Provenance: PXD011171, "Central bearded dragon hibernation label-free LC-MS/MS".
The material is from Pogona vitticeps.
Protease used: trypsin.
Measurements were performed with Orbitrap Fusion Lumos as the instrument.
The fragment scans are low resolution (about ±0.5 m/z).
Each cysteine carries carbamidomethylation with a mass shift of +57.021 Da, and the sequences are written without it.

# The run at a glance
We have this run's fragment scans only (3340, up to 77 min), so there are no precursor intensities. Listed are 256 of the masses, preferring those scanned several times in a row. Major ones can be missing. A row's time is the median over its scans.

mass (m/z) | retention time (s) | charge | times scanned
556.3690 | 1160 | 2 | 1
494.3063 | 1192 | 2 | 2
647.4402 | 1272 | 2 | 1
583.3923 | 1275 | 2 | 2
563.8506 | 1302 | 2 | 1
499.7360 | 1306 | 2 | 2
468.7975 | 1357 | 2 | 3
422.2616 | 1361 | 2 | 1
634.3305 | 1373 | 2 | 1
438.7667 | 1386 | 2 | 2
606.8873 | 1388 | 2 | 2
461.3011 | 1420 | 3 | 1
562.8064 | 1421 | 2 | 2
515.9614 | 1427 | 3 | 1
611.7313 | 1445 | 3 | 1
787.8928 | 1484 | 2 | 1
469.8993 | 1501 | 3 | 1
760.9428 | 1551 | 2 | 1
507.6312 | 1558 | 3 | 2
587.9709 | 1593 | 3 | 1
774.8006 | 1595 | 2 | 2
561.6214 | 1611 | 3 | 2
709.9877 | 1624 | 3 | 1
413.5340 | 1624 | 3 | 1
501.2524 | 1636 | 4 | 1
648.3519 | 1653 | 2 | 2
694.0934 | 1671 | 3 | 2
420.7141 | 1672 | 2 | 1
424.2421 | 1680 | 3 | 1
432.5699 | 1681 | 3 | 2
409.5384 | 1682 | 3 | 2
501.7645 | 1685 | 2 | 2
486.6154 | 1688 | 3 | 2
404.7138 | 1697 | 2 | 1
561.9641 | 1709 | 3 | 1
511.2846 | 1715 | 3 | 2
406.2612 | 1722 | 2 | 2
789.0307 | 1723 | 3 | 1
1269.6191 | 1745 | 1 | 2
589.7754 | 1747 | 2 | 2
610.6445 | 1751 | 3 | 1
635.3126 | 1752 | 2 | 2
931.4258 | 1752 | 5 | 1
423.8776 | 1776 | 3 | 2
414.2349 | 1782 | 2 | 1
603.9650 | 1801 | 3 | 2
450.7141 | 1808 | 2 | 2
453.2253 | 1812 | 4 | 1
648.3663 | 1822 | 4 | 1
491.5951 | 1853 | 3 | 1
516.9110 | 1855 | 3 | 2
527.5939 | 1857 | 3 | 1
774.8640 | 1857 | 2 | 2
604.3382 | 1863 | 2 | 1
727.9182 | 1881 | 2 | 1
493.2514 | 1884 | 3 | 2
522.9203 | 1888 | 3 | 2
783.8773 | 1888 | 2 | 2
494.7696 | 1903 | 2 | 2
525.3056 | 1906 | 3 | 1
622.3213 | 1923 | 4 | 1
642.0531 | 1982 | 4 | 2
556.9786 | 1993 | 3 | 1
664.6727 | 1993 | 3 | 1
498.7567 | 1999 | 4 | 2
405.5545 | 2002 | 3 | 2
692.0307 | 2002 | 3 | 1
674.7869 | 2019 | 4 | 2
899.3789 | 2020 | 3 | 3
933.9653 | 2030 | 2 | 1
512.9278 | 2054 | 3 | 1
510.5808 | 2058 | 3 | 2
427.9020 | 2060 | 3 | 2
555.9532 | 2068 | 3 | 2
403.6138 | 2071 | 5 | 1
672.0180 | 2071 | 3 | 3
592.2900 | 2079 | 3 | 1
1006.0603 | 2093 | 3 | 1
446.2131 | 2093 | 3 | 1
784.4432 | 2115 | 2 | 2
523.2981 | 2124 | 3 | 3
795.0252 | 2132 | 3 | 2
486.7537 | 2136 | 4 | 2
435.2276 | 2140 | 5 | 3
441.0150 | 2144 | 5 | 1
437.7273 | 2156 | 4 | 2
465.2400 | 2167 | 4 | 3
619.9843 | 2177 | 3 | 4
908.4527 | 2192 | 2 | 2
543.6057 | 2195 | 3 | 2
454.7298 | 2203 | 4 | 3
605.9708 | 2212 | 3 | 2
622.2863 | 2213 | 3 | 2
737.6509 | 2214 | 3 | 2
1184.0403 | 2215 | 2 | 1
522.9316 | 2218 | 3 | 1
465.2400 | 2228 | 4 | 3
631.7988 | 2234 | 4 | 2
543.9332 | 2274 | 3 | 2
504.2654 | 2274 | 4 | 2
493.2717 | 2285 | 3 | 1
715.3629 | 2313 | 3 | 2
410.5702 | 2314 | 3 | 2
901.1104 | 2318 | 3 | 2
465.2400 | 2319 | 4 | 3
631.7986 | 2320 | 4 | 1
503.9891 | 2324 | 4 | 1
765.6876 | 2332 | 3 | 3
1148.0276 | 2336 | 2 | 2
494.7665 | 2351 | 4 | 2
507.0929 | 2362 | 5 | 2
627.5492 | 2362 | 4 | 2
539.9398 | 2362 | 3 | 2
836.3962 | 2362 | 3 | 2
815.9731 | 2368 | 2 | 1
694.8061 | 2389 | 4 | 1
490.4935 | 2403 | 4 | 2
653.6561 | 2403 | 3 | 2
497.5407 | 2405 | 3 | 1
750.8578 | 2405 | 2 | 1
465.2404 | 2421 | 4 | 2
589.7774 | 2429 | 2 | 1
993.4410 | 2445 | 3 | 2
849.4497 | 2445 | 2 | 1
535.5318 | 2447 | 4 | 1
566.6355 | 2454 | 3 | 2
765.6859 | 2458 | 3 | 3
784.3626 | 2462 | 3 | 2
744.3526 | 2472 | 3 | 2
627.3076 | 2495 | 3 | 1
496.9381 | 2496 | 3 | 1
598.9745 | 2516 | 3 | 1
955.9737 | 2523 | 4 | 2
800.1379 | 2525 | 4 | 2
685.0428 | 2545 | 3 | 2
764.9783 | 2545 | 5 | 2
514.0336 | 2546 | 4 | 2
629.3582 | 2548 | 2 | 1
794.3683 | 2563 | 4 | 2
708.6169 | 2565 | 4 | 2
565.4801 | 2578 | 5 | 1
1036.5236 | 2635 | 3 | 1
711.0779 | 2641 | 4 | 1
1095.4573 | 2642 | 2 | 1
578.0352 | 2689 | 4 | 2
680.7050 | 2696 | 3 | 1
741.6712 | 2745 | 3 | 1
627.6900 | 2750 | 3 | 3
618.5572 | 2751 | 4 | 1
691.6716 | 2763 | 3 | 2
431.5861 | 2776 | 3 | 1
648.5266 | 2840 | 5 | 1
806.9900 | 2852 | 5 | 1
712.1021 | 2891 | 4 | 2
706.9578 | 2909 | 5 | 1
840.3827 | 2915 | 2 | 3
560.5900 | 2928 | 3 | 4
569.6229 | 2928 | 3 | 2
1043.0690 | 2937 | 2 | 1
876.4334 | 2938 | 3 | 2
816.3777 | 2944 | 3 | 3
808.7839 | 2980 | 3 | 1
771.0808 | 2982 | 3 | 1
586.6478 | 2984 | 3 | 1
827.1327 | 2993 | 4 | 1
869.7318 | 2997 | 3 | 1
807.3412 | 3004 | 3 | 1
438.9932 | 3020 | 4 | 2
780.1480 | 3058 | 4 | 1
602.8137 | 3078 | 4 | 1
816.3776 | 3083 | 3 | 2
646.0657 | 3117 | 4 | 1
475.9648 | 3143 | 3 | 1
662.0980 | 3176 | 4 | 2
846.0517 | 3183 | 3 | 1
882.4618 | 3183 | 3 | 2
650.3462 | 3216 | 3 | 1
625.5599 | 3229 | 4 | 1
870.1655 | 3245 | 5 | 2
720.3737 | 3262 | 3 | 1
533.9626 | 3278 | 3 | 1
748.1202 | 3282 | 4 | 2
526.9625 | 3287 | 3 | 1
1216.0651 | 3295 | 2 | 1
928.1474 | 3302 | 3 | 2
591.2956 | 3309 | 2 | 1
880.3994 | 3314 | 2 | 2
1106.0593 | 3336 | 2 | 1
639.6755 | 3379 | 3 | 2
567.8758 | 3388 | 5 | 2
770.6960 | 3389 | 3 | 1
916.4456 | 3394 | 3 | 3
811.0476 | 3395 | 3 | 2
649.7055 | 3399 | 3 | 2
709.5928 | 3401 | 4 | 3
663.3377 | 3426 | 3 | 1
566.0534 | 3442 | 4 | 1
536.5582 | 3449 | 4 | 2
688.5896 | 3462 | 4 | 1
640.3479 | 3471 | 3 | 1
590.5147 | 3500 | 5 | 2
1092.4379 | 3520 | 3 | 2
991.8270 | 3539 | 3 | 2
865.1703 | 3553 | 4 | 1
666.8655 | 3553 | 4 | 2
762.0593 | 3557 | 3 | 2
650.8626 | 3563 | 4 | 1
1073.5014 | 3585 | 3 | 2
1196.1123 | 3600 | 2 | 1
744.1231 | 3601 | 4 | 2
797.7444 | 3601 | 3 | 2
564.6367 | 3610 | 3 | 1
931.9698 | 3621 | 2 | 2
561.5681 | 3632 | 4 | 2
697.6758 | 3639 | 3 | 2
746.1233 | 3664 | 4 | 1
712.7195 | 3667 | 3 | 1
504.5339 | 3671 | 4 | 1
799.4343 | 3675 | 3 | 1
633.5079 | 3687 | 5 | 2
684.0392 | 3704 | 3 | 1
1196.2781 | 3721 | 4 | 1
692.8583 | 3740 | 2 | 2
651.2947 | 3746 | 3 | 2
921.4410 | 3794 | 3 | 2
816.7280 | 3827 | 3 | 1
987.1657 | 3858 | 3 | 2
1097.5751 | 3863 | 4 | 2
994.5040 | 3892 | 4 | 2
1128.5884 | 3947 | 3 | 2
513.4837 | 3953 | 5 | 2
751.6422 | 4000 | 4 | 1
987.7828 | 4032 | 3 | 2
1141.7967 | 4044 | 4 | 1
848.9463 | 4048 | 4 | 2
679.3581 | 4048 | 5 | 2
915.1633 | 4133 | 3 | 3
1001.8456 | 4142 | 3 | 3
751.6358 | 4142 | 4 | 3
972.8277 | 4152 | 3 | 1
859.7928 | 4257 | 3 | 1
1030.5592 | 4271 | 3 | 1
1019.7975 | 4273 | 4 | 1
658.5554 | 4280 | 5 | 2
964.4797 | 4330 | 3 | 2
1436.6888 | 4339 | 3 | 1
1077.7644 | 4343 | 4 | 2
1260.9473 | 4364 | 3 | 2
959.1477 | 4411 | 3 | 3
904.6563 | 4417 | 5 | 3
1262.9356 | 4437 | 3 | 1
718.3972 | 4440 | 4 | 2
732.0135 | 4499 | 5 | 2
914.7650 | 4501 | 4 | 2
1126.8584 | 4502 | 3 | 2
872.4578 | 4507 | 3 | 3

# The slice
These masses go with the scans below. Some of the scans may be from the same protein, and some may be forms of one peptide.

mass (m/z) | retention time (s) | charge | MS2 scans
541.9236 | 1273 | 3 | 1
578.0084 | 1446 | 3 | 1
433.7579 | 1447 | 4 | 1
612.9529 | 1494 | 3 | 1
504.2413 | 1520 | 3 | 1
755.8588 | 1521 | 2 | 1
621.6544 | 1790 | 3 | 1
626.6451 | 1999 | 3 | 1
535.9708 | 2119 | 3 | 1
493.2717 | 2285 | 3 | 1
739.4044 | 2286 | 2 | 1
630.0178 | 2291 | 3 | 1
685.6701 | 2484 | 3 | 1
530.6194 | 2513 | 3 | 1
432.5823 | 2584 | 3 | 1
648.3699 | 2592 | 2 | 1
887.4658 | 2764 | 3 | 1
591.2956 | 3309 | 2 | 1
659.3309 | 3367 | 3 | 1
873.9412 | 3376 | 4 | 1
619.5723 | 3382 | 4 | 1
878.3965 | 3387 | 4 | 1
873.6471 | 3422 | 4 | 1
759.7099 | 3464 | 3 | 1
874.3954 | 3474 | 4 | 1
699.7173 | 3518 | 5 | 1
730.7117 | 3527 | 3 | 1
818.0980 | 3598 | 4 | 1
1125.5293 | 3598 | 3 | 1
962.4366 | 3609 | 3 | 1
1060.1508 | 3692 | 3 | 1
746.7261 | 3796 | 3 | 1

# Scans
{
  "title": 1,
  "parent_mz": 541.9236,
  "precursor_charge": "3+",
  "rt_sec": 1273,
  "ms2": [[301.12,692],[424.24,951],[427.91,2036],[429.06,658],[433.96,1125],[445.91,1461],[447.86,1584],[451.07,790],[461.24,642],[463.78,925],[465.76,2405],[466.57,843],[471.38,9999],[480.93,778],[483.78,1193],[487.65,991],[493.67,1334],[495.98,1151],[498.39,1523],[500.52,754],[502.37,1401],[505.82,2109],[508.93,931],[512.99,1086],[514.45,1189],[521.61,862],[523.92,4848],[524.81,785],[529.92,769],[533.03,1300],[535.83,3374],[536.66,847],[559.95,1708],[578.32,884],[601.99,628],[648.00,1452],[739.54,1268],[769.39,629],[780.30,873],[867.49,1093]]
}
Top hit: SGGKGGKGGASSDSSAADK (90%)
Source protein: Peptidyl-prolyl cis-trans isomerase (PIN4, A0A6J0UI29)
Ions assigned: 523.92 [b13²⁺], 535.83 [precursor-H2O³⁺], 498.39 [y11²⁺], 648.00 [y15²⁺], 739.54 [b18²⁺], 867.49 [y9], 578.32 [y6], 780.30 [y8], 601.99 [b15-H2O²⁺]

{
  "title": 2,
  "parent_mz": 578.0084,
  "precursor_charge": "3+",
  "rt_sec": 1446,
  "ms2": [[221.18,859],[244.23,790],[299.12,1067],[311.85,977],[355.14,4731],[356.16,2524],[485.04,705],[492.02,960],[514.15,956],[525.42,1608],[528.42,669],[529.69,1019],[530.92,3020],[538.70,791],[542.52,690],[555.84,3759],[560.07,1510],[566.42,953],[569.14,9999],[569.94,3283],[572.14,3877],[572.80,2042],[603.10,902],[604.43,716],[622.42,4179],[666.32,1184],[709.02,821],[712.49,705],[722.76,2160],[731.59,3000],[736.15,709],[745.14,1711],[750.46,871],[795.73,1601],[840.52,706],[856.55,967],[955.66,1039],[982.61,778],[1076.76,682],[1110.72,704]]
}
Top hit: AAKQEKPTKKPPPSPK (99%)
Source protein: Triadin (TRDN, A0ABM5G6J2)
Ions assigned: 622.42 [y6], 572.14 [precursor-H2O³⁺], 555.84 [b10²⁺], 530.92 [y14³⁺], 731.59 [y13²⁺], 745.14 [b14²⁺], 525.42 [y5], 795.73 [y14²⁺], 529.69 [b15³⁺ or y10-H2O²⁺], 311.85 [y6²⁺], 492.02 [b9²⁺], 603.10 [y11²⁺], 750.46 [y7], 538.70 [y10²⁺], 244.23 [y2], 982.61 [b9], 1110.72 [b10], 1076.76 [y10], 528.42 [b5]

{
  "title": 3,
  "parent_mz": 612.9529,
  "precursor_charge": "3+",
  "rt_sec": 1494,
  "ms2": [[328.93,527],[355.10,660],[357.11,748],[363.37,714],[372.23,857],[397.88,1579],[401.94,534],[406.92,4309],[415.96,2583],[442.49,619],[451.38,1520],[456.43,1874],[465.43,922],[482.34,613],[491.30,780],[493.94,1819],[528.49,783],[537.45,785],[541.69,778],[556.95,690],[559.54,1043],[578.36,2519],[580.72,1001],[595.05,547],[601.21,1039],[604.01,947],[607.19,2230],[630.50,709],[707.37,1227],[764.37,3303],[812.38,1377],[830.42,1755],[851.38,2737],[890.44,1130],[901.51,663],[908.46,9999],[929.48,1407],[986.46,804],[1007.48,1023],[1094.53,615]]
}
Top hit: SRTHSSSSVGSGESSQTR (99%)
Source protein: Protein NDRG3 isoform X1 (NDRG3, A0A6J0ST60)
Ions assigned: 908.46 [y9], 406.92 [b8-H2O²⁺], 764.37 [y7], 851.38 [y8], 415.96 [b8²⁺], 578.36 [y5], 607.19 [precursor-H2O³⁺], 456.43 [b9-H2O²⁺], 493.94 [b10²⁺], 830.42 [b8], 929.48 [b9], 812.38 [b8-H2O], 707.37 [y6], 890.44 [y9-H2O], 1007.48 [y10], 465.43 [b9²⁺], 372.23 [b7²⁺], 986.46 [b10], 537.45 [b11²⁺], 528.49 [b11-H2O²⁺], 491.30 [y4], 630.50 [b13²⁺], 556.95 [b12-H2O²⁺], 1094.53 [y11], 482.34 [b4], 328.93 [b6²⁺]

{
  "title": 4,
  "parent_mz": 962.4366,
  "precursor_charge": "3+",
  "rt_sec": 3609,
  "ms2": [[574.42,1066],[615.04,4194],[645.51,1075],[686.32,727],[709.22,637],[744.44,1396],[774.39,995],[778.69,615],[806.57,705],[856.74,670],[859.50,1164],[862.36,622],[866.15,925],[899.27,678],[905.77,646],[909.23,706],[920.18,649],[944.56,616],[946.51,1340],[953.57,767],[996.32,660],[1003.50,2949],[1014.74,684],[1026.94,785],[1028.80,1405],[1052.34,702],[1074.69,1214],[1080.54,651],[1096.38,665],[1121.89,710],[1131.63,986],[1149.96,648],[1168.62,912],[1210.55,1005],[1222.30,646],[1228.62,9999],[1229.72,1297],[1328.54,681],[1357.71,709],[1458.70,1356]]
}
Top hit: MTEAPLMCAYCVTEPGAGSDVAGIQTR (99%)
Source protein: Medium-chain specific acyl-CoA dehydrogenase, mitochondrial (ACADM, A0A6J0TTM5)
Ions assigned: 1228.62 [y13], 615.04 [y13²⁺], 1003.50 [y10], 744.44 [y7], 1458.70 [y15], 946.51 [y9], 1229.72 [y13 13C], 1074.69 [y11], 859.50 [y8], 645.51 [y6], 574.42 [y5], 774.39 [b7], 1131.63 [y12], 1168.62 [b10], 1121.89 [y21²⁺], 1357.71 [y14], 1328.54 [b11]

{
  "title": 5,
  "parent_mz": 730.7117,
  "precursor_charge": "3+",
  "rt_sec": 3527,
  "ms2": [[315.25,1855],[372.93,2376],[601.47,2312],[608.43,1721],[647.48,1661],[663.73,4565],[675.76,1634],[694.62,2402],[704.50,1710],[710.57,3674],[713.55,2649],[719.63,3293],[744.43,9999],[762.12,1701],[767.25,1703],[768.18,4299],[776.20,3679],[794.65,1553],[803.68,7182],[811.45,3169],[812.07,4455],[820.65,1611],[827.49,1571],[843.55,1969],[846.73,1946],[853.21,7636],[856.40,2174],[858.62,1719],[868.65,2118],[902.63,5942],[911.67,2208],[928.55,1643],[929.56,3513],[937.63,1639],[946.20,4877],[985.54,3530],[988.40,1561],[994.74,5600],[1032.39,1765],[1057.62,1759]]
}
Top hit: TTPSVVAFTNDGERLVGMPAK (90%)
Source protein: Stress-70 protein, mitochondrial (HSPA9, A0A6J0TP95)
Ions assigned: 853.21 [y16²⁺], 803.68 [y15²⁺], 902.63 [y17²⁺], 994.74 [y19²⁺], 946.20 [y18²⁺], 663.73 [y19³⁺], 768.18 [y14²⁺], 929.56 [b18-H2O²⁺], 694.62 [y13²⁺], 315.25 [y3], 1057.62 [y10]

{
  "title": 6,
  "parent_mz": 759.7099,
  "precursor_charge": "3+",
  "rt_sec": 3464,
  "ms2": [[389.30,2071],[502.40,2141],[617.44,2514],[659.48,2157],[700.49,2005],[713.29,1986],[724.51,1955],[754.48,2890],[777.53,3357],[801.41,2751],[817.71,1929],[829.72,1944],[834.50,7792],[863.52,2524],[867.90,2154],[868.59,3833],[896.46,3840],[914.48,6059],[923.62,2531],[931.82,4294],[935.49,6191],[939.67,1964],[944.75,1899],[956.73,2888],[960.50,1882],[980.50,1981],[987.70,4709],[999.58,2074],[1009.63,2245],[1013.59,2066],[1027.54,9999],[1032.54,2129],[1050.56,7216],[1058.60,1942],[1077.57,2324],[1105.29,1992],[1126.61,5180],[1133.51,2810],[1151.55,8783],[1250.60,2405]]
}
Top hit: SAQFEHTLLVTDTGCDILTR (99%)
Source protein: Methionine aminopeptidase (METAP1, A0A6J0UKE7)
Ions assigned: 1027.54 [b9], 1151.55 [y10], 834.50 [y7], 1050.56 [y9], 935.49 [y8], 914.48 [b8], 1126.61 [b10], 896.46 [b8-H2O], 777.53 [y6], 801.41 [b7], 617.44 [y5], 1250.60 [y11], 1009.63 [b9-H2O], 502.40 [y4], 1032.54 [y9-H2O], 999.58 [a9], 389.30 [y3], 700.49 [b6]

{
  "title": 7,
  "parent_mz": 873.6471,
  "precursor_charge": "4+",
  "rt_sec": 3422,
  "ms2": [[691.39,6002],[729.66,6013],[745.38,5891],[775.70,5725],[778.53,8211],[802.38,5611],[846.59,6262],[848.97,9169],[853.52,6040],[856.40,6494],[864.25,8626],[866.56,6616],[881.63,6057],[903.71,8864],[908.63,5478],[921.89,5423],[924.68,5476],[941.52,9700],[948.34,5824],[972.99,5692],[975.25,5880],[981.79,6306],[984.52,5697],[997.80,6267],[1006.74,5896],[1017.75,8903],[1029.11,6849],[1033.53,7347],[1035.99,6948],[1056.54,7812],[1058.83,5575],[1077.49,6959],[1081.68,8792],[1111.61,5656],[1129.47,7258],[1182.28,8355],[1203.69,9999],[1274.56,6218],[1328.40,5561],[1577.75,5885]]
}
Top hit: SPEADSYSYETVEQVTKSSEAFDYSSEKATR (99%)
Source protein: Microtubule-associated protein 1B (MAP1B, A0A6J0TBL4)
Ions assigned: 1203.69 [y10], 941.52 [y8], 1017.75 [y18²⁺], 1182.28 [y21²⁺], 778.53 [y7], 1056.54 [y9], 1129.47 [b10], 1274.56 [y11], 853.52 [y15²⁺], 691.39 [y6], 1577.75 [y14], 1328.40 [y23²⁺]

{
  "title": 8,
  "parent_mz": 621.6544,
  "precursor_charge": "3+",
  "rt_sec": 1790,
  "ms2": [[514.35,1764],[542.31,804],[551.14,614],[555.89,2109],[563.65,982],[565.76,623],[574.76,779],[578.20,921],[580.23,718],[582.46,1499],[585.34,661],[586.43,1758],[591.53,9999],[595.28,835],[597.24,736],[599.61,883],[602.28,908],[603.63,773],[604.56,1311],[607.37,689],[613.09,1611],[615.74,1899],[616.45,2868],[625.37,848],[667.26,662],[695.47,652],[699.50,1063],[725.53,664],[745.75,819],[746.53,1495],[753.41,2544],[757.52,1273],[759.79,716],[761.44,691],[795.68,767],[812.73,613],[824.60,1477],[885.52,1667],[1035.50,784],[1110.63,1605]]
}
Top hit: RPDQQQPQGEGKPIER (90%)
Source protein: SERPINE1 mRNA-binding protein 1 isoform X1 (SERBP1, A0A6J0TVA7)
Ions assigned: 753.41 [b6], 555.89 [y10²⁺], 615.74 [precursor-H2O³⁺], 514.35 [y4], 885.52 [y8], 1110.63 [y10], 699.50 [y6], 602.28 [b11-H2O²⁺], 625.37 [b5], 1035.50 [b9], 607.37 [b5-H2O]

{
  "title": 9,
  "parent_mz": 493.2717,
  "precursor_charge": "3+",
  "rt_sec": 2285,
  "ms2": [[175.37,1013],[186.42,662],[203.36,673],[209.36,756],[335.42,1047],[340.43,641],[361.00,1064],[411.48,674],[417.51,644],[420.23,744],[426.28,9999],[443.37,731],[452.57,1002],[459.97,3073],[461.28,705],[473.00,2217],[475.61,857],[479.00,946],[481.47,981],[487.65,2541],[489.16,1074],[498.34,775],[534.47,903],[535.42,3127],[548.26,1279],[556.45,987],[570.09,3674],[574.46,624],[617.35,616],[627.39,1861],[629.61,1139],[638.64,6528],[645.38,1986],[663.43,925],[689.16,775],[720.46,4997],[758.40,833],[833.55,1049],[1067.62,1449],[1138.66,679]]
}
Top hit: TTHASFIGKSISTK (99%)
Source protein: Protein-glutamine gamma-glutamyltransferase 2 (TGM2, A0ABM5G4V5)
Ions assigned: 426.28 [y12³⁺], 638.64 [y12²⁺], 720.46 [y7], 570.09 [y11²⁺], 535.42 [y5], 459.97 [y13³⁺], 487.65 [precursor-H2O³⁺], 645.38 [b6], 627.39 [b6-H2O], 1067.62 [y10], 629.61 [y12-H2O²⁺], 361.00 [y7²⁺], 833.55 [y8], 335.42 [y3], 663.43 [y6], 534.47 [y10²⁺], 758.40 [b7], 498.34 [b5], 689.16 [y13²⁺], 1138.66 [y11], 417.51 [y8²⁺], 617.35 [a6]

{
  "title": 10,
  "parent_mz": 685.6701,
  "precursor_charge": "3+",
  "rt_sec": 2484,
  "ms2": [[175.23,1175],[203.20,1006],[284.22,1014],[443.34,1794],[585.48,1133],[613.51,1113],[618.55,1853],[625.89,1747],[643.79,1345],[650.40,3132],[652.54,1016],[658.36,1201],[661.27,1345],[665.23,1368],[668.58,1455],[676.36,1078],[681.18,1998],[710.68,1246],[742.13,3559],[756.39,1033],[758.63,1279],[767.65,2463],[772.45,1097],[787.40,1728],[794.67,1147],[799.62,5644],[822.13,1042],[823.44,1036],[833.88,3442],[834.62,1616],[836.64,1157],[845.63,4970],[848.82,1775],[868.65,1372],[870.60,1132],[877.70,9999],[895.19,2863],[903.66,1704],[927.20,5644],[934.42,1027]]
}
Top hit: TTVGVDGSLYKM[Oxidation]HPQYSR (99%)
Source protein: hexokinase (LOC110086784, A0A6J0UWE8)
Ions assigned: 877.70 [y15²⁺], 799.62 [y13²⁺], 927.20 [y16²⁺], 742.13 [y12²⁺], 650.40 [y5], 618.55 [y16³⁺], 848.82 [y14²⁺], 625.89 [b12-H2O²⁺], 787.40 [y6], 175.23 [y1 or a2], 585.48 [y15³⁺], 613.51 [y9²⁺], 934.42 [y7], 284.22 [b3-H2O], 203.20 [b2]

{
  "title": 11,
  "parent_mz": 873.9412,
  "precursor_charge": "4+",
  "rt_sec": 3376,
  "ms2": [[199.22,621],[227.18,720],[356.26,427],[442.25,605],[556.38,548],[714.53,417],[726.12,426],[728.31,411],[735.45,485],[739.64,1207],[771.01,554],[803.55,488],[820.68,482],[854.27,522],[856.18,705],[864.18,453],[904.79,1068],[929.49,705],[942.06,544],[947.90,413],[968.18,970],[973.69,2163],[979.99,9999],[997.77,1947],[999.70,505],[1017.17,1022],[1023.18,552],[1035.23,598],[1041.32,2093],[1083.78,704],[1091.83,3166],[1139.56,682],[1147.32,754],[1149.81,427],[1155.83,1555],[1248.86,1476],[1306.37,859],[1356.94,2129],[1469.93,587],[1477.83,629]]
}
Top hit: LLEAEPQTDWQTSGETTQPLKFSIKETVCR (99%)
Source protein: Vipericidin (LOC110082605, A0A6J0U7I6)
Ions assigned: 979.99 [y25³⁺], 1091.83 [y19²⁺], 1356.94 [y23²⁺], 1041.32 [y18²⁺], 997.77 [y17²⁺], 1155.83 [y20²⁺], 1248.86 [y21²⁺], 739.64 [y12²⁺], 904.79 [y15²⁺], 1017.17 [y26-H2O³⁺ or y26-NH3³⁺], 1306.37 [y22²⁺], 227.18 [b2], 1139.56 [y9], 1477.83 [y12], 199.22 [a2], 771.01 [y20³⁺], 1023.18 [y26³⁺], 556.38 [b5], 999.70 [b18-H2O²⁺], 803.55 [y13²⁺], 356.26 [b3], 728.31 [y19³⁺]

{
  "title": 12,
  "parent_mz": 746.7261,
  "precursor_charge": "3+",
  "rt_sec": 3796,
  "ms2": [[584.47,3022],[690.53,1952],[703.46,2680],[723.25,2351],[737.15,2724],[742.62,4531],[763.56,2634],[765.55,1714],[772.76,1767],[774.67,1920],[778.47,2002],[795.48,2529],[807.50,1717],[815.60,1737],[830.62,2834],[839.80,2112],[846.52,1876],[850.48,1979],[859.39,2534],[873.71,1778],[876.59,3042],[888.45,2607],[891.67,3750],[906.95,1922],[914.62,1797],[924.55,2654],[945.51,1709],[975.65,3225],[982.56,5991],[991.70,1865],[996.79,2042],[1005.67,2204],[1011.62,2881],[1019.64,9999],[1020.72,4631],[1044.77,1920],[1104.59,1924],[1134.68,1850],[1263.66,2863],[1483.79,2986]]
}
Top hit: unknown

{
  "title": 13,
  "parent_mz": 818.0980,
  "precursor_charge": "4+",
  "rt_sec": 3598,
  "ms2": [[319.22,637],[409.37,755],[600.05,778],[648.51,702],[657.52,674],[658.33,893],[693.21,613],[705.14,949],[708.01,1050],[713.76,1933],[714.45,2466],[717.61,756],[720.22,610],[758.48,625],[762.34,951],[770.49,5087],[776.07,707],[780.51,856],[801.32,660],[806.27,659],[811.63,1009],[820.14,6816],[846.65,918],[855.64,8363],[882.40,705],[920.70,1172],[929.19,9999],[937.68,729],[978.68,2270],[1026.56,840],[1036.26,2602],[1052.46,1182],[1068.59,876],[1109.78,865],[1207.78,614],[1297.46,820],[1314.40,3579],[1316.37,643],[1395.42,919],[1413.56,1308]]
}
Top hit: ASEGM[Oxidation]NNGCDFDVFAVINNNTPEEHRCR (90%)
Source protein: Protein-glutamine gamma-glutamyltransferase 2 (TGM2, A0ABM5G4V5)
Ions assigned: 929.19 [y15²⁺], 855.64 [y14²⁺], 820.14 [y13²⁺], 770.49 [y12²⁺], 1314.40 [b12], 1036.26 [y17²⁺], 978.68 [y16²⁺], 713.76 [y11²⁺], 1413.56 [b13], 1052.46 [b10], 1395.42 [b13-H2O], 846.65 [y14-H2O²⁺], 1109.78 [y18²⁺], 1297.46 [b12-NH3], 600.05 [y9²⁺], 720.22 [b7]

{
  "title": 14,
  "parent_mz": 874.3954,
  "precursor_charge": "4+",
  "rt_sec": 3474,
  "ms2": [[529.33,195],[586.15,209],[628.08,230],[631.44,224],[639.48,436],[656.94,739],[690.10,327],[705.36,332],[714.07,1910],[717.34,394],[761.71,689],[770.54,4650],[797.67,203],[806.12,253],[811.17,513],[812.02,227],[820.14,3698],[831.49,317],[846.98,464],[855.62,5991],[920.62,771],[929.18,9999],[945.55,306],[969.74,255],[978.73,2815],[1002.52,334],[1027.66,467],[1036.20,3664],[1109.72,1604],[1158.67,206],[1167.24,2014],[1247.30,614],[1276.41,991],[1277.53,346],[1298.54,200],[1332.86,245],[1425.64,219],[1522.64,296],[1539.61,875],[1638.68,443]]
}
Against scan 13, the neutral mass is about 225.19 Da heavier. Recurring here: scan 13's y11²⁺, y14²⁺, y17²⁺ and y18²⁺. Shifted by that mass: scan 13's b7 to 945.55 (b9 here), b10 to 1277.53 (b12 here).
Top hit: IKASEGMNNGCDFDVFAVINNNTPEEHRCR (99%)
Source protein: Protein-glutamine gamma-glutamyltransferase 2 (TGM2, A0ABM5G4V5)
Ions assigned: 929.18 [y15²⁺ or b17²⁺], 855.62 [y14²⁺], 770.54 [b14²⁺ or y12²⁺], 820.14 [b15²⁺ or y13²⁺], 1036.20 [y17²⁺], 978.73 [y16²⁺ or b18²⁺], 1167.24 [y19²⁺], 714.07 [y11²⁺], 1109.72 [y18²⁺], 1539.61 [b14 or y12], 656.94 [y10²⁺], 639.48 [b12²⁺], 717.34 [b7], 1277.53 [b12], 1002.52 [b10], 831.49 [b8], 945.55 [b9], 1332.86 [y22²⁺], 529.33 [b5]

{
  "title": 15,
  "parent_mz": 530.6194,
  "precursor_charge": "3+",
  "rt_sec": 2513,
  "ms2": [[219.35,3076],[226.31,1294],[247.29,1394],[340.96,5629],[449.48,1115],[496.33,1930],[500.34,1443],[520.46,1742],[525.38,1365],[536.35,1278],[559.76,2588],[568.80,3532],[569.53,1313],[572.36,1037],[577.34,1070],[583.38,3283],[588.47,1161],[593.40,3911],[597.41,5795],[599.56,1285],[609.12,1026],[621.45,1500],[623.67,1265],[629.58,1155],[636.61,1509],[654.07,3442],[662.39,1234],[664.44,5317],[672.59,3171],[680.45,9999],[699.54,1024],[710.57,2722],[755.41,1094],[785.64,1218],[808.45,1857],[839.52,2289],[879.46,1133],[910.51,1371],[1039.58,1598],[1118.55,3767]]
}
Top hit: FVPKPAAAGAPSSFSR (99%)
Source protein: Zyxin (ZYX, A0A6J0VI19)
Ions assigned: 680.45 [y6], 340.96 [y6²⁺], 1118.55 [y12], 583.38 [y5], 672.59 [y14²⁺], 219.35 [a2], 559.76 [y12²⁺], 839.52 [b9], 496.33 [y4], 808.45 [y8], 247.29 [b2], 910.51 [b10], 569.53 [b5], 662.39 [y6-H2O], 879.46 [y9], 699.54 [b15-H2O²⁺]

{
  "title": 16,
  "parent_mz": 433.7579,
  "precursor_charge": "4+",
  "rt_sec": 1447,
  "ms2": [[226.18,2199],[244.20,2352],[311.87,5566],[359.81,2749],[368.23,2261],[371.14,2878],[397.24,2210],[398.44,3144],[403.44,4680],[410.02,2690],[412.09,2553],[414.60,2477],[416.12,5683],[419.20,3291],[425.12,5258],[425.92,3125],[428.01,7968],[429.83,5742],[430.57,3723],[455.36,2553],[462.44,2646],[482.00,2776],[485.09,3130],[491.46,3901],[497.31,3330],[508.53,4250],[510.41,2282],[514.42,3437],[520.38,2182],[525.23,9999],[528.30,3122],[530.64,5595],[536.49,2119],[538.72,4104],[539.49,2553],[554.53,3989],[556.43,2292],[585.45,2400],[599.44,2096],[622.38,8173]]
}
The same neutral mass as scan 2, at another charge and at about the same time. Recurring here: scan 2's b5, y2, y5, y6 and y10²⁺.
Top hit: AAKQEKPTKKPPPSPK (99%)
Source protein: Triadin (TRDN, A0ABM5G6J2)
Ions assigned: 525.23 [y5], 622.38 [y6], 428.01 [b8²⁺ or y4], 538.72 [y10²⁺], 554.53 [y15³⁺], 528.30 [b5], 371.14 [b10³⁺ or a4], 359.81 [y10³⁺], 244.20 [y2], 226.18 [y2-H2O]

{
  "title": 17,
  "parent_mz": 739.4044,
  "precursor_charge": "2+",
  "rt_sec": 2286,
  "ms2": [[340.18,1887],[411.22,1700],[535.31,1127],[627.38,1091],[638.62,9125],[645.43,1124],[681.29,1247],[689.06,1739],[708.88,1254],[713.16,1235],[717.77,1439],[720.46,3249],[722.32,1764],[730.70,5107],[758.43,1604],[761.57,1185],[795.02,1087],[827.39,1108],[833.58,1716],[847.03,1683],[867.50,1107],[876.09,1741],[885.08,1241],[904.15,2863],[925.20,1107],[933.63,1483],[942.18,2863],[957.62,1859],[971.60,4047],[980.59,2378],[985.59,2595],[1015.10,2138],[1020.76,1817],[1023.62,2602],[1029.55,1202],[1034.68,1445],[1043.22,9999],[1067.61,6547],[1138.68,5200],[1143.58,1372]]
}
The same neutral mass as scan 9, at another charge and at about the same time. Shared peaks include that scan's b7, y5, y7, y8, y10, y11, y12²⁺ and y13²⁺.
Top hit: TTHASFIGKSISTK (99%)
Source protein: Protein-glutamine gamma-glutamyltransferase 2 (TGM2, A0ABM5G4V5)
Ions assigned: 638.62 [y12²⁺], 1067.61 [y10], 1138.68 [y11], 730.70 [precursor-H2O²⁺], 720.46 [y7], 980.59 [y9], 340.18 [b3], 689.06 [y13²⁺], 833.58 [y8], 411.22 [b4], 758.43 [b7], 1143.58 [b11], 535.31 [y5], 645.43 [y6-H2O or b6], 627.38 [b6-H2O]

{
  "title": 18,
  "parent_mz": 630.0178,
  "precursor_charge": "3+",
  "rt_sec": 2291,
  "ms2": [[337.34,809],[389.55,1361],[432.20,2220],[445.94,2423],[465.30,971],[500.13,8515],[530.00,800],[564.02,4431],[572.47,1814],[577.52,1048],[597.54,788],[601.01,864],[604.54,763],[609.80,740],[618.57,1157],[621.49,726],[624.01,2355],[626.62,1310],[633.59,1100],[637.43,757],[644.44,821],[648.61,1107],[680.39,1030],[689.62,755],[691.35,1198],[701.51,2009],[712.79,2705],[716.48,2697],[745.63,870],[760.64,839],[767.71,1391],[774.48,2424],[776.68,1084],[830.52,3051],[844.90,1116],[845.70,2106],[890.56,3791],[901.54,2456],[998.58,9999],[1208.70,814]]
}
Top hit: AQHQKSPLPAEEGLKVR (99%)
Source protein: Protein-glutamine gamma-glutamyltransferase 2 (TGM2, A0ABM5G4V5)
Ions assigned: 998.58 [y9], 500.13 [y9²⁺], 564.02 [y15³⁺], 890.56 [b8], 830.52 [y7], 712.79 [y13²⁺], 901.54 [y8], 445.94 [b8²⁺], 701.51 [y6], 572.47 [y5], 767.71 [y14-H2O²⁺], 389.55 [b7²⁺], 844.90 [y15²⁺], 648.61 [y12²⁺], 776.68 [y14²⁺], 680.39 [b6], 465.30 [b4], 1208.70 [y11], 337.34 [b3], 530.00 [b10²⁺]

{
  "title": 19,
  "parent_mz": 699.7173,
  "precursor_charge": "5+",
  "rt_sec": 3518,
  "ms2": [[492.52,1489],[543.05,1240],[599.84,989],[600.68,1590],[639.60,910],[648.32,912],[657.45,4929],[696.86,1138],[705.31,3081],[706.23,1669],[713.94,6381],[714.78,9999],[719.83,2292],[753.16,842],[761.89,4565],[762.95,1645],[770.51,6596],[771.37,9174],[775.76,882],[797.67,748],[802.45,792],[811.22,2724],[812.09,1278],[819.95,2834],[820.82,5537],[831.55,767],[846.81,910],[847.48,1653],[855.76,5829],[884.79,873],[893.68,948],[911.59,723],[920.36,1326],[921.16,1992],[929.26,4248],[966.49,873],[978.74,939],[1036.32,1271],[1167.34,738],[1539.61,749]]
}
The same neutral mass as scan 14, in a different charge state. The peaks in common include that scan's b8, b12²⁺, y11²⁺, y14²⁺, y17²⁺ and y19²⁺.
Top hit: IKASEGMNNGCDFDVFAVINNNTPEEHRCR (90%)
Source protein: Protein-glutamine gamma-glutamyltransferase 2 (TGM2, A0ABM5G4V5)
Ions assigned: 770.51 [b14²⁺ or y12²⁺], 713.94 [y11²⁺], 855.76 [y14²⁺], 929.26 [y15²⁺ or b17²⁺], 819.95 [b15²⁺ or y13²⁺], 492.52 [y7²⁺], 1036.32 [y17²⁺], 543.05 [y8²⁺], 599.84 [y9²⁺], 893.68 [b16²⁺], 978.74 [y16²⁺ or b18²⁺], 639.60 [b12²⁺], 884.79 [b16-H2O²⁺ or b16-NH3²⁺], 966.49 [y7-NH3], 831.55 [b8], 1167.34 [y19²⁺]

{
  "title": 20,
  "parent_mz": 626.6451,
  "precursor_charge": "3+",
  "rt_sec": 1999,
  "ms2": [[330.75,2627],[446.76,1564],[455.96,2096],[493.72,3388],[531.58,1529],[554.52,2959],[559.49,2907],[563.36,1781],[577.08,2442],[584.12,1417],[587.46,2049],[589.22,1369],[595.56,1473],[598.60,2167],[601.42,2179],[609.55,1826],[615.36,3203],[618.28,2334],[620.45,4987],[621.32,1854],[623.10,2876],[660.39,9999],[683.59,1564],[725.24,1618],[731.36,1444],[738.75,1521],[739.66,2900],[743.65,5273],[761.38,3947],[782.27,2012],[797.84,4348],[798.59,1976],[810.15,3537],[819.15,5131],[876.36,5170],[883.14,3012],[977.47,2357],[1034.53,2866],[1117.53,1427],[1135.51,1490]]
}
Top hit: IKGKGMQTGTDTPEMQR (99%)
Source protein: Nebulette isoform X1 (NEBL, A0A6J0UBW4)
Ions assigned: 660.39 [y5], 876.36 [y7], 819.15 [y15²⁺], 761.38 [y6], 615.36 [b6], 883.14 [y16²⁺], 559.49 [b11²⁺ or y10-H2O²⁺], 1034.53 [y9], 330.75 [y5²⁺], 977.47 [y8], 563.36 [y4], 1135.51 [y10], 1117.53 [b11 or y10-H2O], 589.22 [y16³⁺]

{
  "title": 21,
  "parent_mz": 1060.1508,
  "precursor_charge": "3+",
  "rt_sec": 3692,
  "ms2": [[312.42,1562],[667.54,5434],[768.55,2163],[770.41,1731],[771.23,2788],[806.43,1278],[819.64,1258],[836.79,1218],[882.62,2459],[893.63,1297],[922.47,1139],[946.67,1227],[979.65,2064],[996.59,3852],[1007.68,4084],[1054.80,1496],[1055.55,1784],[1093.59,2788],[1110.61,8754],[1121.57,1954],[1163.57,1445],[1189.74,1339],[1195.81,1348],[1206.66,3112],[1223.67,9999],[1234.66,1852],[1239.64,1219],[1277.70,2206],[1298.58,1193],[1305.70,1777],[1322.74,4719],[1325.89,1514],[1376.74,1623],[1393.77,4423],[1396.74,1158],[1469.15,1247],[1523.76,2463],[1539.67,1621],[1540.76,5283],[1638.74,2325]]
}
Top hit: IKASEGMNNGCDFDVFAVINNNTPEEHR (99%)
Source protein: Protein-glutamine gamma-glutamyltransferase 2 (TGM2, A0ABM5G4V5)
Ions assigned: 1223.67 [y10], 1110.61 [y9], 667.54 [y5], 1540.76 [y13], 1322.74 [y11], 1393.77 [y12], 996.59 [y8], 771.23 [y13²⁺], 1093.59 [y9-NH3], 1523.76 [y13-NH3], 882.62 [y7], 1638.74 [b15], 1277.70 [b12], 768.55 [y6], 770.41 [b14²⁺], 1376.74 [y12-NH3], 1539.67 [b14], 312.42 [y2], 1325.89 [y23²⁺], 893.63 [b16²⁺], 1469.15 [y26²⁺], 1396.74 [a13]

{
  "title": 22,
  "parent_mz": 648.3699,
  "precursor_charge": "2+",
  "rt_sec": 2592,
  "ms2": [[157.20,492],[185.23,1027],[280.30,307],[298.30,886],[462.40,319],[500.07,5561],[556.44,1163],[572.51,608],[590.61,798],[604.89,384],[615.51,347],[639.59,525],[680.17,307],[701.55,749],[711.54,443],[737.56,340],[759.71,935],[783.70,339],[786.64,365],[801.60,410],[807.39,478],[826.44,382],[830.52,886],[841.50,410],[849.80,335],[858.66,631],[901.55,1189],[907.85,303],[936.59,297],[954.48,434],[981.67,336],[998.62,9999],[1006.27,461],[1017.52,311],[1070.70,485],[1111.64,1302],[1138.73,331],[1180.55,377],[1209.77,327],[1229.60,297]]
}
Against scan 18, this peptide measures about 592.31 Da lighter. The peaks in common include that scan's y5, y6, y7, y8, y9 and y9²⁺. Shifted by that mass: that scan's b8 to 298.30 (b3 here).
Top hit: SPLPAEEGLKVR (99%)
Source protein: Protein-glutamine gamma-glutamyltransferase 2 (TGM2, A0ABM5G4V5)
Ions assigned: 998.62 [y9], 500.07 [y9²⁺], 1111.64 [y10], 901.55 [y8], 556.44 [y10²⁺], 185.23 [b2], 298.30 [b3], 830.52 [y7], 701.55 [y6], 572.51 [y5], 639.59 [precursor-H2O²⁺], 604.89 [y11²⁺], 981.67 [y9-NH3], 280.30 [b3-H2O]

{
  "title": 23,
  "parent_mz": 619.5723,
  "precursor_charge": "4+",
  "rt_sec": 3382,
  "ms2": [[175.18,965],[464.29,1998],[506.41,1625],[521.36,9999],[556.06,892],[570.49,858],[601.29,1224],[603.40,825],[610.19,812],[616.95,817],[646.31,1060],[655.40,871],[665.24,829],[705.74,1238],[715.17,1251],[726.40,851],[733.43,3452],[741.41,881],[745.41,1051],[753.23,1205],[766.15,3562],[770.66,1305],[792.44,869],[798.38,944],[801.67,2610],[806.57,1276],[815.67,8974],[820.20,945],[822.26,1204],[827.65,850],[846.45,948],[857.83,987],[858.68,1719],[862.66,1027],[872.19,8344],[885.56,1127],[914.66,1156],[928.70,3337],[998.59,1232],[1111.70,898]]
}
Top hit: AMQDAEVSKRDIGEVILVGGMTR (99%)
Source protein: Stress-70 protein, mitochondrial (HSPA9, A0A6J0TP95)
Ions assigned: 521.36 [y5], 815.67 [b15²⁺], 872.19 [b16²⁺], 766.15 [b14²⁺], 733.43 [y7], 928.70 [b17²⁺], 464.29 [y4], 806.57 [b15-H2O²⁺], 646.31 [b6], 745.41 [b7], 175.18 [y1], 846.45 [y8], 603.40 [y6-NH3]

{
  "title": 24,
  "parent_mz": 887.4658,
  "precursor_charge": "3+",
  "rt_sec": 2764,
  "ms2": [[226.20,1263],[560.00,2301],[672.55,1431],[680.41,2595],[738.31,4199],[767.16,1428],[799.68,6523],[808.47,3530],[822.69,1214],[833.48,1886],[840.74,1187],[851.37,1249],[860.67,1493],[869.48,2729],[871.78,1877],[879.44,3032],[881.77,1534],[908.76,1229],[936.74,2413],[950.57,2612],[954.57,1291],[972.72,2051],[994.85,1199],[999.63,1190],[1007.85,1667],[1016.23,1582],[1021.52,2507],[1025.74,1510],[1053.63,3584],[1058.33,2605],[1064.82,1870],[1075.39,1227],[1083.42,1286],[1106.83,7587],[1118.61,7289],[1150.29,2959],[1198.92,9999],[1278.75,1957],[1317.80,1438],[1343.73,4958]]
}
Compared with scan 15, the neutral mass is about 1070.54 Da heavier. The peaks in common include that scan's y6, y8, y9, y12, y12²⁺ and y14²⁺. Shifted by that mass: that scan's b2 to 1317.80 (b13 here).
Top hit: YTPSPTAAGPKFVPKPAAAGAPSSFSR (99%)
Source protein: Zyxin (ZYX, A0A6J0VI19)
Ions assigned: 1198.92 [y25²⁺], 1106.83 [y23²⁺], 1118.61 [y12], 799.68 [y25³⁺], 1343.73 [y14], 738.31 [y23³⁺], 1053.63 [b11-H2O], 808.47 [y8], 879.44 [y9], 1150.29 [y24²⁺], 950.57 [y10], 1058.33 [y22²⁺], 680.41 [y6], 1021.52 [y11], 936.74 [y19²⁺], 560.00 [y12²⁺], 833.48 [y26³⁺], 1007.85 [y21²⁺], 881.77 [precursor-H2O³⁺], 1317.80 [b13], 672.55 [y14²⁺], 767.16 [y24³⁺], 1083.42 [b23²⁺]

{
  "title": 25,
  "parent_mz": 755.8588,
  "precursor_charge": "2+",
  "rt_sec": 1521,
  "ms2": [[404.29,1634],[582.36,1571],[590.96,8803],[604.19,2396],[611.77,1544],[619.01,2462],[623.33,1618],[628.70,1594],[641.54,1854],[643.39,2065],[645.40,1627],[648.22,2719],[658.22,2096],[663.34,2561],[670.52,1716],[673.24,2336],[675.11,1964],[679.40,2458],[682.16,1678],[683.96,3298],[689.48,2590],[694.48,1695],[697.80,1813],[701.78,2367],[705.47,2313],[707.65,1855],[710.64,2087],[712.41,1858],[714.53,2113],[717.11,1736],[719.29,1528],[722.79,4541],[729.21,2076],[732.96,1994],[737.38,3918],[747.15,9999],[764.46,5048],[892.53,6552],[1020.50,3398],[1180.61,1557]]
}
Top hit: SGADCKQTMKTQR (99%)
Source protein: Pleiotrophin (PTN, A0A6J0TH65)
Ions assigned: 590.96 [y9²⁺], 892.53 [y7], 764.46 [y6], 1020.50 [y8], 683.96 [y11²⁺], 648.22 [y10²⁺], 663.34 [y5], 729.21 [b7-H2O], 712.41 [y12²⁺], 404.29 [y3], 645.40 [y5-H2O], 1180.61 [y9]

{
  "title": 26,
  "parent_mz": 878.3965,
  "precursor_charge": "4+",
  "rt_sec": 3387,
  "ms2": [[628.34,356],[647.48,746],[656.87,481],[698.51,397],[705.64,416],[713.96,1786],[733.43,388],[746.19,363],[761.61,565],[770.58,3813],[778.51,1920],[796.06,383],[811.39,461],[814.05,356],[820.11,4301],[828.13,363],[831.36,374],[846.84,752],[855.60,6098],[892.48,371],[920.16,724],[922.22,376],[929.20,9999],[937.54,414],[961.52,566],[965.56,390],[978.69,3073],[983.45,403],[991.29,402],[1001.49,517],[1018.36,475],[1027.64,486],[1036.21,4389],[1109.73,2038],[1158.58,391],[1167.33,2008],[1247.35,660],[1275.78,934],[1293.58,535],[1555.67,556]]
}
Against scan 14, this peptide measures about 16.00 Da heavier. Shared peaks include that scan's y10²⁺, y11²⁺, y14²⁺, y17²⁺, y18²⁺ and y19²⁺. Moved by the same mass, divided by the ion's charge: that scan's b7 to 733.43, b9 to 961.52, b10 to 1018.36, b12 to 1293.58, b12²⁺ to 647.48.
Top hit: IKASEGM[Oxidation]NNGCDFDVFAVINNNTPEEHRCR (99%)
Source protein: Protein-glutamine gamma-glutamyltransferase 2 (TGM2, A0ABM5G4V5)
Ions assigned: 929.20 [y15²⁺], 855.60 [y14²⁺], 1036.21 [y17²⁺], 820.11 [y13²⁺], 770.58 [y12²⁺], 978.69 [y16²⁺], 1109.73 [y18²⁺], 1167.33 [y19²⁺], 778.51 [b14²⁺ or y19³⁺], 713.96 [y11²⁺], 1275.78 [y21²⁺], 647.48 [b12²⁺], 1247.35 [y20²⁺], 961.52 [b9], 1555.67 [b14], 1293.58 [b12], 1001.49 [b10-NH3], 656.87 [y10²⁺], 1018.36 [b10], 983.45 [y7], 965.56 [y7-H2O], 733.43 [b7], 892.48 [b16-H2O²⁺], 828.13 [b15²⁺], 628.34 [y4]

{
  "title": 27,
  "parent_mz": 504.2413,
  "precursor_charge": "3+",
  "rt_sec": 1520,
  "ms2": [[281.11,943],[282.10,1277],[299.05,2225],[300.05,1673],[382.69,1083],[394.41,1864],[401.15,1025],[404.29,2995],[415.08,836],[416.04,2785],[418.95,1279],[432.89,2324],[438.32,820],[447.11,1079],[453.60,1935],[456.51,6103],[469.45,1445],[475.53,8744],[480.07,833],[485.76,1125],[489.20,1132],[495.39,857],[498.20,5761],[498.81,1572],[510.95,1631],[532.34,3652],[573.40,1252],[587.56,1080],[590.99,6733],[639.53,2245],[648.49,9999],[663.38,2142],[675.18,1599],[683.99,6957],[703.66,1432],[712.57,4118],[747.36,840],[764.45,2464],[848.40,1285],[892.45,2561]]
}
The same neutral mass as scan 25, at another charge and at about the same time. The peaks in common include scan 25's y3, y5, y6, y7, y9²⁺, y10²⁺, y11²⁺ and y12²⁺.
Top hit: SGADCKQTMKTQR (99%)
Source protein: Pleiotrophin (PTN, A0A6J0TH65)
Ions assigned: 648.49 [y10²⁺], 475.53 [y12³⁺], 683.99 [y11²⁺], 590.99 [y9²⁺], 456.51 [y11³⁺], 498.20 [precursor-H2O³⁺], 712.57 [y12²⁺], 532.34 [y4], 404.29 [y3], 892.45 [y7], 764.45 [y6], 432.89 [y10³⁺], 663.38 [y5], 510.95 [y8²⁺], 848.40 [b8], 382.69 [y6²⁺], 747.36 [b7]

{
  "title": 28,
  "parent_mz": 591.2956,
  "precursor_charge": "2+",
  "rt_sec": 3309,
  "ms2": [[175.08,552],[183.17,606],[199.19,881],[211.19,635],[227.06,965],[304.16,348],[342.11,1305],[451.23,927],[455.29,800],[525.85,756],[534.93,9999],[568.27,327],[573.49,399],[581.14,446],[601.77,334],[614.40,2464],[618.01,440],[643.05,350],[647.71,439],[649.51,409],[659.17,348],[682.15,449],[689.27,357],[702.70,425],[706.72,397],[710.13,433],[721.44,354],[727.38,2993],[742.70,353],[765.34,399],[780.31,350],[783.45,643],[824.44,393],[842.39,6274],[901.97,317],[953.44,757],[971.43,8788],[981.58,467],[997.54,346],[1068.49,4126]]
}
Top hit: LPEDLYFER (99%)
Source protein: Cytochrome b-c1 complex subunit 7 (UQCRB, A0ABM5GC73)
Ions assigned: 534.93 [y8²⁺], 971.43 [y7], 842.39 [y6], 1068.49 [y8], 727.38 [y5], 614.40 [y4], 451.23 [y3], 455.29 [b4], 953.44 [y7-H2O], 211.19 [b2], 183.17 [a2], 175.08 [y1], 824.44 [y6-H2O], 304.16 [y2], 568.27 [b5]

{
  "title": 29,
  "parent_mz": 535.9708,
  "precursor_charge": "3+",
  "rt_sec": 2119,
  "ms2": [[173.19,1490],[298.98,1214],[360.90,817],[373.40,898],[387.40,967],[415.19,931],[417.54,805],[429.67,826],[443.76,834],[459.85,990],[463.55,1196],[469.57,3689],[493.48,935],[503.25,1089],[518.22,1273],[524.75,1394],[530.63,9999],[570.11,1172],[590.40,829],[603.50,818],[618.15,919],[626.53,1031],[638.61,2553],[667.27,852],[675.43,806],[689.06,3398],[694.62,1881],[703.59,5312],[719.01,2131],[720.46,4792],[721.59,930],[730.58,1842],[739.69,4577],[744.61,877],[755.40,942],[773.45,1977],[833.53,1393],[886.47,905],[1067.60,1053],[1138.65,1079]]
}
Compared with scan 17, the neutral mass is about 128.10 Da heavier. Shared peaks include scan 17's y7, y8, y10, y11, y12²⁺ and y13²⁺. Shifted by that mass: that scan's b7 to 886.47 (b8 here).
Top hit: KTTHASFIGKSISTK (99%)
Source protein: Protein-glutamine gamma-glutamyltransferase 2 (TGM2, A0ABM5G4V5)
Ions assigned: 720.46 [y7], 739.69 [y14²⁺], 689.06 [y13²⁺], 638.61 [y12²⁺], 773.45 [b7], 730.58 [b14²⁺ or y14-H2O²⁺], 833.53 [y8], 518.22 [y5-NH3], 570.11 [y11²⁺], 1138.65 [y11], 1067.60 [y10], 459.85 [y13³⁺], 387.40 [b7²⁺], 755.40 [b7-H2O], 493.48 [y14³⁺], 721.59 [y7 13C], 886.47 [b8], 443.76 [b8²⁺], 360.90 [y7²⁺], 417.54 [y8²⁺]

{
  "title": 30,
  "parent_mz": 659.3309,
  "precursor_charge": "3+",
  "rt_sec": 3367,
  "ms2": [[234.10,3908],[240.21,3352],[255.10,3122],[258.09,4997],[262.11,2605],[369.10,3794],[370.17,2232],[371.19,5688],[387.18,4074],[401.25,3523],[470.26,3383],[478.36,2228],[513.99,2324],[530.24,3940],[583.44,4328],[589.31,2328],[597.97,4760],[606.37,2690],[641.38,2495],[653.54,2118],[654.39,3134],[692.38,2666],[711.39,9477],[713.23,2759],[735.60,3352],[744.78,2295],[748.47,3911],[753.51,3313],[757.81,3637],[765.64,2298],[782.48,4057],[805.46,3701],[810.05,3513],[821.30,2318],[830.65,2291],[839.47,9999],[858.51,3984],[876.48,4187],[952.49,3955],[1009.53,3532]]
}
Top hit: NFGPKGFGFGQGAGALVHSQ (99%)
Source protein: Cysteine and glycine-rich protein 1 (CSRP1, A0A6J0STL3)
Ions assigned: 839.47 [y9], 711.39 [y7], 371.19 [y3], 597.97 [b12²⁺], 583.44 [y5], 782.48 [y8], 952.49 [b9], 748.47 [b7], 234.10 [y2], 805.46 [b8], 1009.53 [b10], 470.26 [y4], 654.39 [y6], 262.11 [b2]

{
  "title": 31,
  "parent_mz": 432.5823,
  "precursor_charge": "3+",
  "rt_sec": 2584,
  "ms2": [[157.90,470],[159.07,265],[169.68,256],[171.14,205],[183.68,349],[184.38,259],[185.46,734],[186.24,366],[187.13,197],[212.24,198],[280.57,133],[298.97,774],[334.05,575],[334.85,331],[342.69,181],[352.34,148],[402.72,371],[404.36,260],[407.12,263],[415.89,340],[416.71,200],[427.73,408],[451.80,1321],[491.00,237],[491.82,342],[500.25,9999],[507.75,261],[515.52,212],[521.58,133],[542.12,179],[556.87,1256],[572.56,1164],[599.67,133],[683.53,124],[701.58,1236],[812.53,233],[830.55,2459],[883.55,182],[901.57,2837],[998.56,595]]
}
Same neutral mass as scan 22, at another charge and at about the same time. The peaks in common include that scan's y5, y6, y7, y8, y9 and y9²⁺.
Top hit: SPLPAEEGLKVR (99%)
Source protein: Protein-glutamine gamma-glutamyltransferase 2 (TGM2, A0ABM5G4V5)
Ions assigned: 500.25 [y9²⁺], 901.57 [y8], 830.55 [y7], 701.58 [y6], 572.56 [y5], 998.56 [y9], 415.89 [y7²⁺], 491.00 [y9-H2O²⁺], 812.53 [y7-H2O], 515.52 [y4]

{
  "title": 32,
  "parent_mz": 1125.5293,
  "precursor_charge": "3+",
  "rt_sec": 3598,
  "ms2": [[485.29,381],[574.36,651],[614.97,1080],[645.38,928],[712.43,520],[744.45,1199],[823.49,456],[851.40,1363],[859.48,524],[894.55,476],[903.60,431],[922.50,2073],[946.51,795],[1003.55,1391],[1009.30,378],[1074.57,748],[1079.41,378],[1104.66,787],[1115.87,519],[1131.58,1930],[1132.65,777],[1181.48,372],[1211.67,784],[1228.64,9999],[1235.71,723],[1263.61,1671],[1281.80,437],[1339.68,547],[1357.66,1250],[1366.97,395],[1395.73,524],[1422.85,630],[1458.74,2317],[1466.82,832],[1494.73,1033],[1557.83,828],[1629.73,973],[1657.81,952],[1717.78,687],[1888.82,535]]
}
Compared with scan 4, this peptide measures about 489.28 Da heavier. Recurring here: scan 4's y9, y10, y11, y12, y13, y13²⁺, y14 and y15. Moved by the same mass: scan 4's b7 to 1263.61 (b11 here), b10 to 1657.81 (b14 here).
Top hit: YLGRMTEAPLMCAYCVTEPGAGSDVAGIQTR (99%)
Source protein: Medium-chain specific acyl-CoA dehydrogenase, mitochondrial (ACADM, A0A6J0TTM5)
Ions assigned: 1228.64 [y13], 1458.74 [y15], 922.50 [b8], 1131.58 [y12], 1263.61 [b11], 1003.55 [y10], 851.40 [b7], 1357.66 [y14], 744.45 [y7], 614.97 [y13²⁺], 1494.73 [b13], 1629.73 [a14], 1657.81 [b14], 645.38 [y6], 1557.83 [y16], 946.51 [y9], 1104.66 [a10], 1211.67 [y13-NH3], 1074.57 [y11], 1235.71 [a11], 1717.78 [y17], 574.36 [y5], 1339.68 [y14-H2O], 1395.73 [a12], 712.43 [b12²⁺], 894.55 [a8], 823.49 [a7]

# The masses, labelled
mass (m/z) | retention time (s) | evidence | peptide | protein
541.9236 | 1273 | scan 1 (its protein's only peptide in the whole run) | SGGKGGKGGASSDSSAADK | PIN4 (rests on one peptide)
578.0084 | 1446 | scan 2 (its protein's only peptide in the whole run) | AAKQEKPTKKPPPSPK | TRDN (rests on one peptide)
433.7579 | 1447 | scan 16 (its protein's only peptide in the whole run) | AAKQEKPTKKPPPSPK | TRDN (rests on one peptide)
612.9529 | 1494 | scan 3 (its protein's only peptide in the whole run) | SRTHSSSSVGSGESSQTR | NDRG3 (rests on one peptide)
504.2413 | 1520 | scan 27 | SGADCKQTMKTQR | PTN
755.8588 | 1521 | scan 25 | SGADCKQTMKTQR | PTN
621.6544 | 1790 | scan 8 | RPDQQQPQGEGKPIER | SERBP1
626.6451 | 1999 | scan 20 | IKGKGMQTGTDTPEMQR | NEBL
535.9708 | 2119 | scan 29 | KTTHASFIGKSISTK | TGM2
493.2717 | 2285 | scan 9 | TTHASFIGKSISTK | TGM2
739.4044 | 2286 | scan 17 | TTHASFIGKSISTK | TGM2
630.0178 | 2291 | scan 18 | AQHQKSPLPAEEGLKVR | TGM2
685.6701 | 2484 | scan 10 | TTVGVDGSLYKM[Oxidation]HPQYSR | hexokinase (A0A6J0UWE8)
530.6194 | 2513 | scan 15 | FVPKPAAAGAPSSFSR | ZYX
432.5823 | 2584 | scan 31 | SPLPAEEGLKVR | TGM2
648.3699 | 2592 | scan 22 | SPLPAEEGLKVR | TGM2
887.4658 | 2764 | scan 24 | YTPSPTAAGPKFVPKPAAAGAPSSFSR | ZYX
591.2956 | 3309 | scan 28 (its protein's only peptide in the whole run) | LPEDLYFER | UQCRB (rests on one peptide)
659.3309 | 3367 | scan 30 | NFGPKGFGFGQGAGALVHSQ | CSRP1
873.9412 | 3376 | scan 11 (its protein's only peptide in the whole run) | LLEAEPQTDWQTSGETTQPLKFSIKETVCR | Vipericidin (A0A6J0U7I6) (rests on one peptide)
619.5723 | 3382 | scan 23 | AMQDAEVSKRDIGEVILVGGMTR | HSPA9
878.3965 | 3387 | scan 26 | IKASEGM[Oxidation]NNGCDFDVFAVINNNTPEEHRCR | TGM2
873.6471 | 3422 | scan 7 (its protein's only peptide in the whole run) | SPEADSYSYETVEQVTKSSEAFDYSSEKATR | MAP1B (rests on one peptide)
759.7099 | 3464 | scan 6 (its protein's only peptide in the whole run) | SAQFEHTLLVTDTGCDILTR | METAP1 (rests on one peptide)
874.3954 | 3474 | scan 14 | IKASEGMNNGCDFDVFAVINNNTPEEHRCR | TGM2
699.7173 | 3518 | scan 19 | IKASEGMNNGCDFDVFAVINNNTPEEHRCR | TGM2
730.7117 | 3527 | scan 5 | TTPSVVAFTNDGERLVGMPAK | HSPA9
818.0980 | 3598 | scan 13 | ASEGM[Oxidation]NNGCDFDVFAVINNNTPEEHRCR | TGM2
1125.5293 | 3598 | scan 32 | YLGRMTEAPLMCAYCVTEPGAGSDVAGIQTR | ACADM
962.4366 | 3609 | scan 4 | MTEAPLMCAYCVTEPGAGSDVAGIQTR | ACADM
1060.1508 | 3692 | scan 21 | IKASEGMNNGCDFDVFAVINNNTPEEHR | TGM2
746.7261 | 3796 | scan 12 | not assigned | -

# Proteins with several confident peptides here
- Scans 4 and 32: 2 peptides of Medium-chain specific acyl-CoA dehydrogenase, mitochondrial (ACADM, A0A6J0TTM5). These scans cover residues 146-176 of its 422 residues.
- Scans 5 and 23: 2 peptides of Stress-70 protein, mitochondrial (HSPA9, A0A6J0TP95). These scans cover residues 80-100 and 363-385 of its 670 residues.
- Scans 9, 13, 14, 17, 18, 19, 21, 22, 26, 29 and 31: 7 peptides of Protein-glutamine gamma-glutamyltransferase 2 (TGM2, A0ABM5G4V5). These scans cover residues 414-428 and 458-504 of its 687 residues.
- Scans 15 and 24: 2 peptides of Zyxin (ZYX, A0A6J0VI19). These scans cover residues 275-301 of its 594 residues.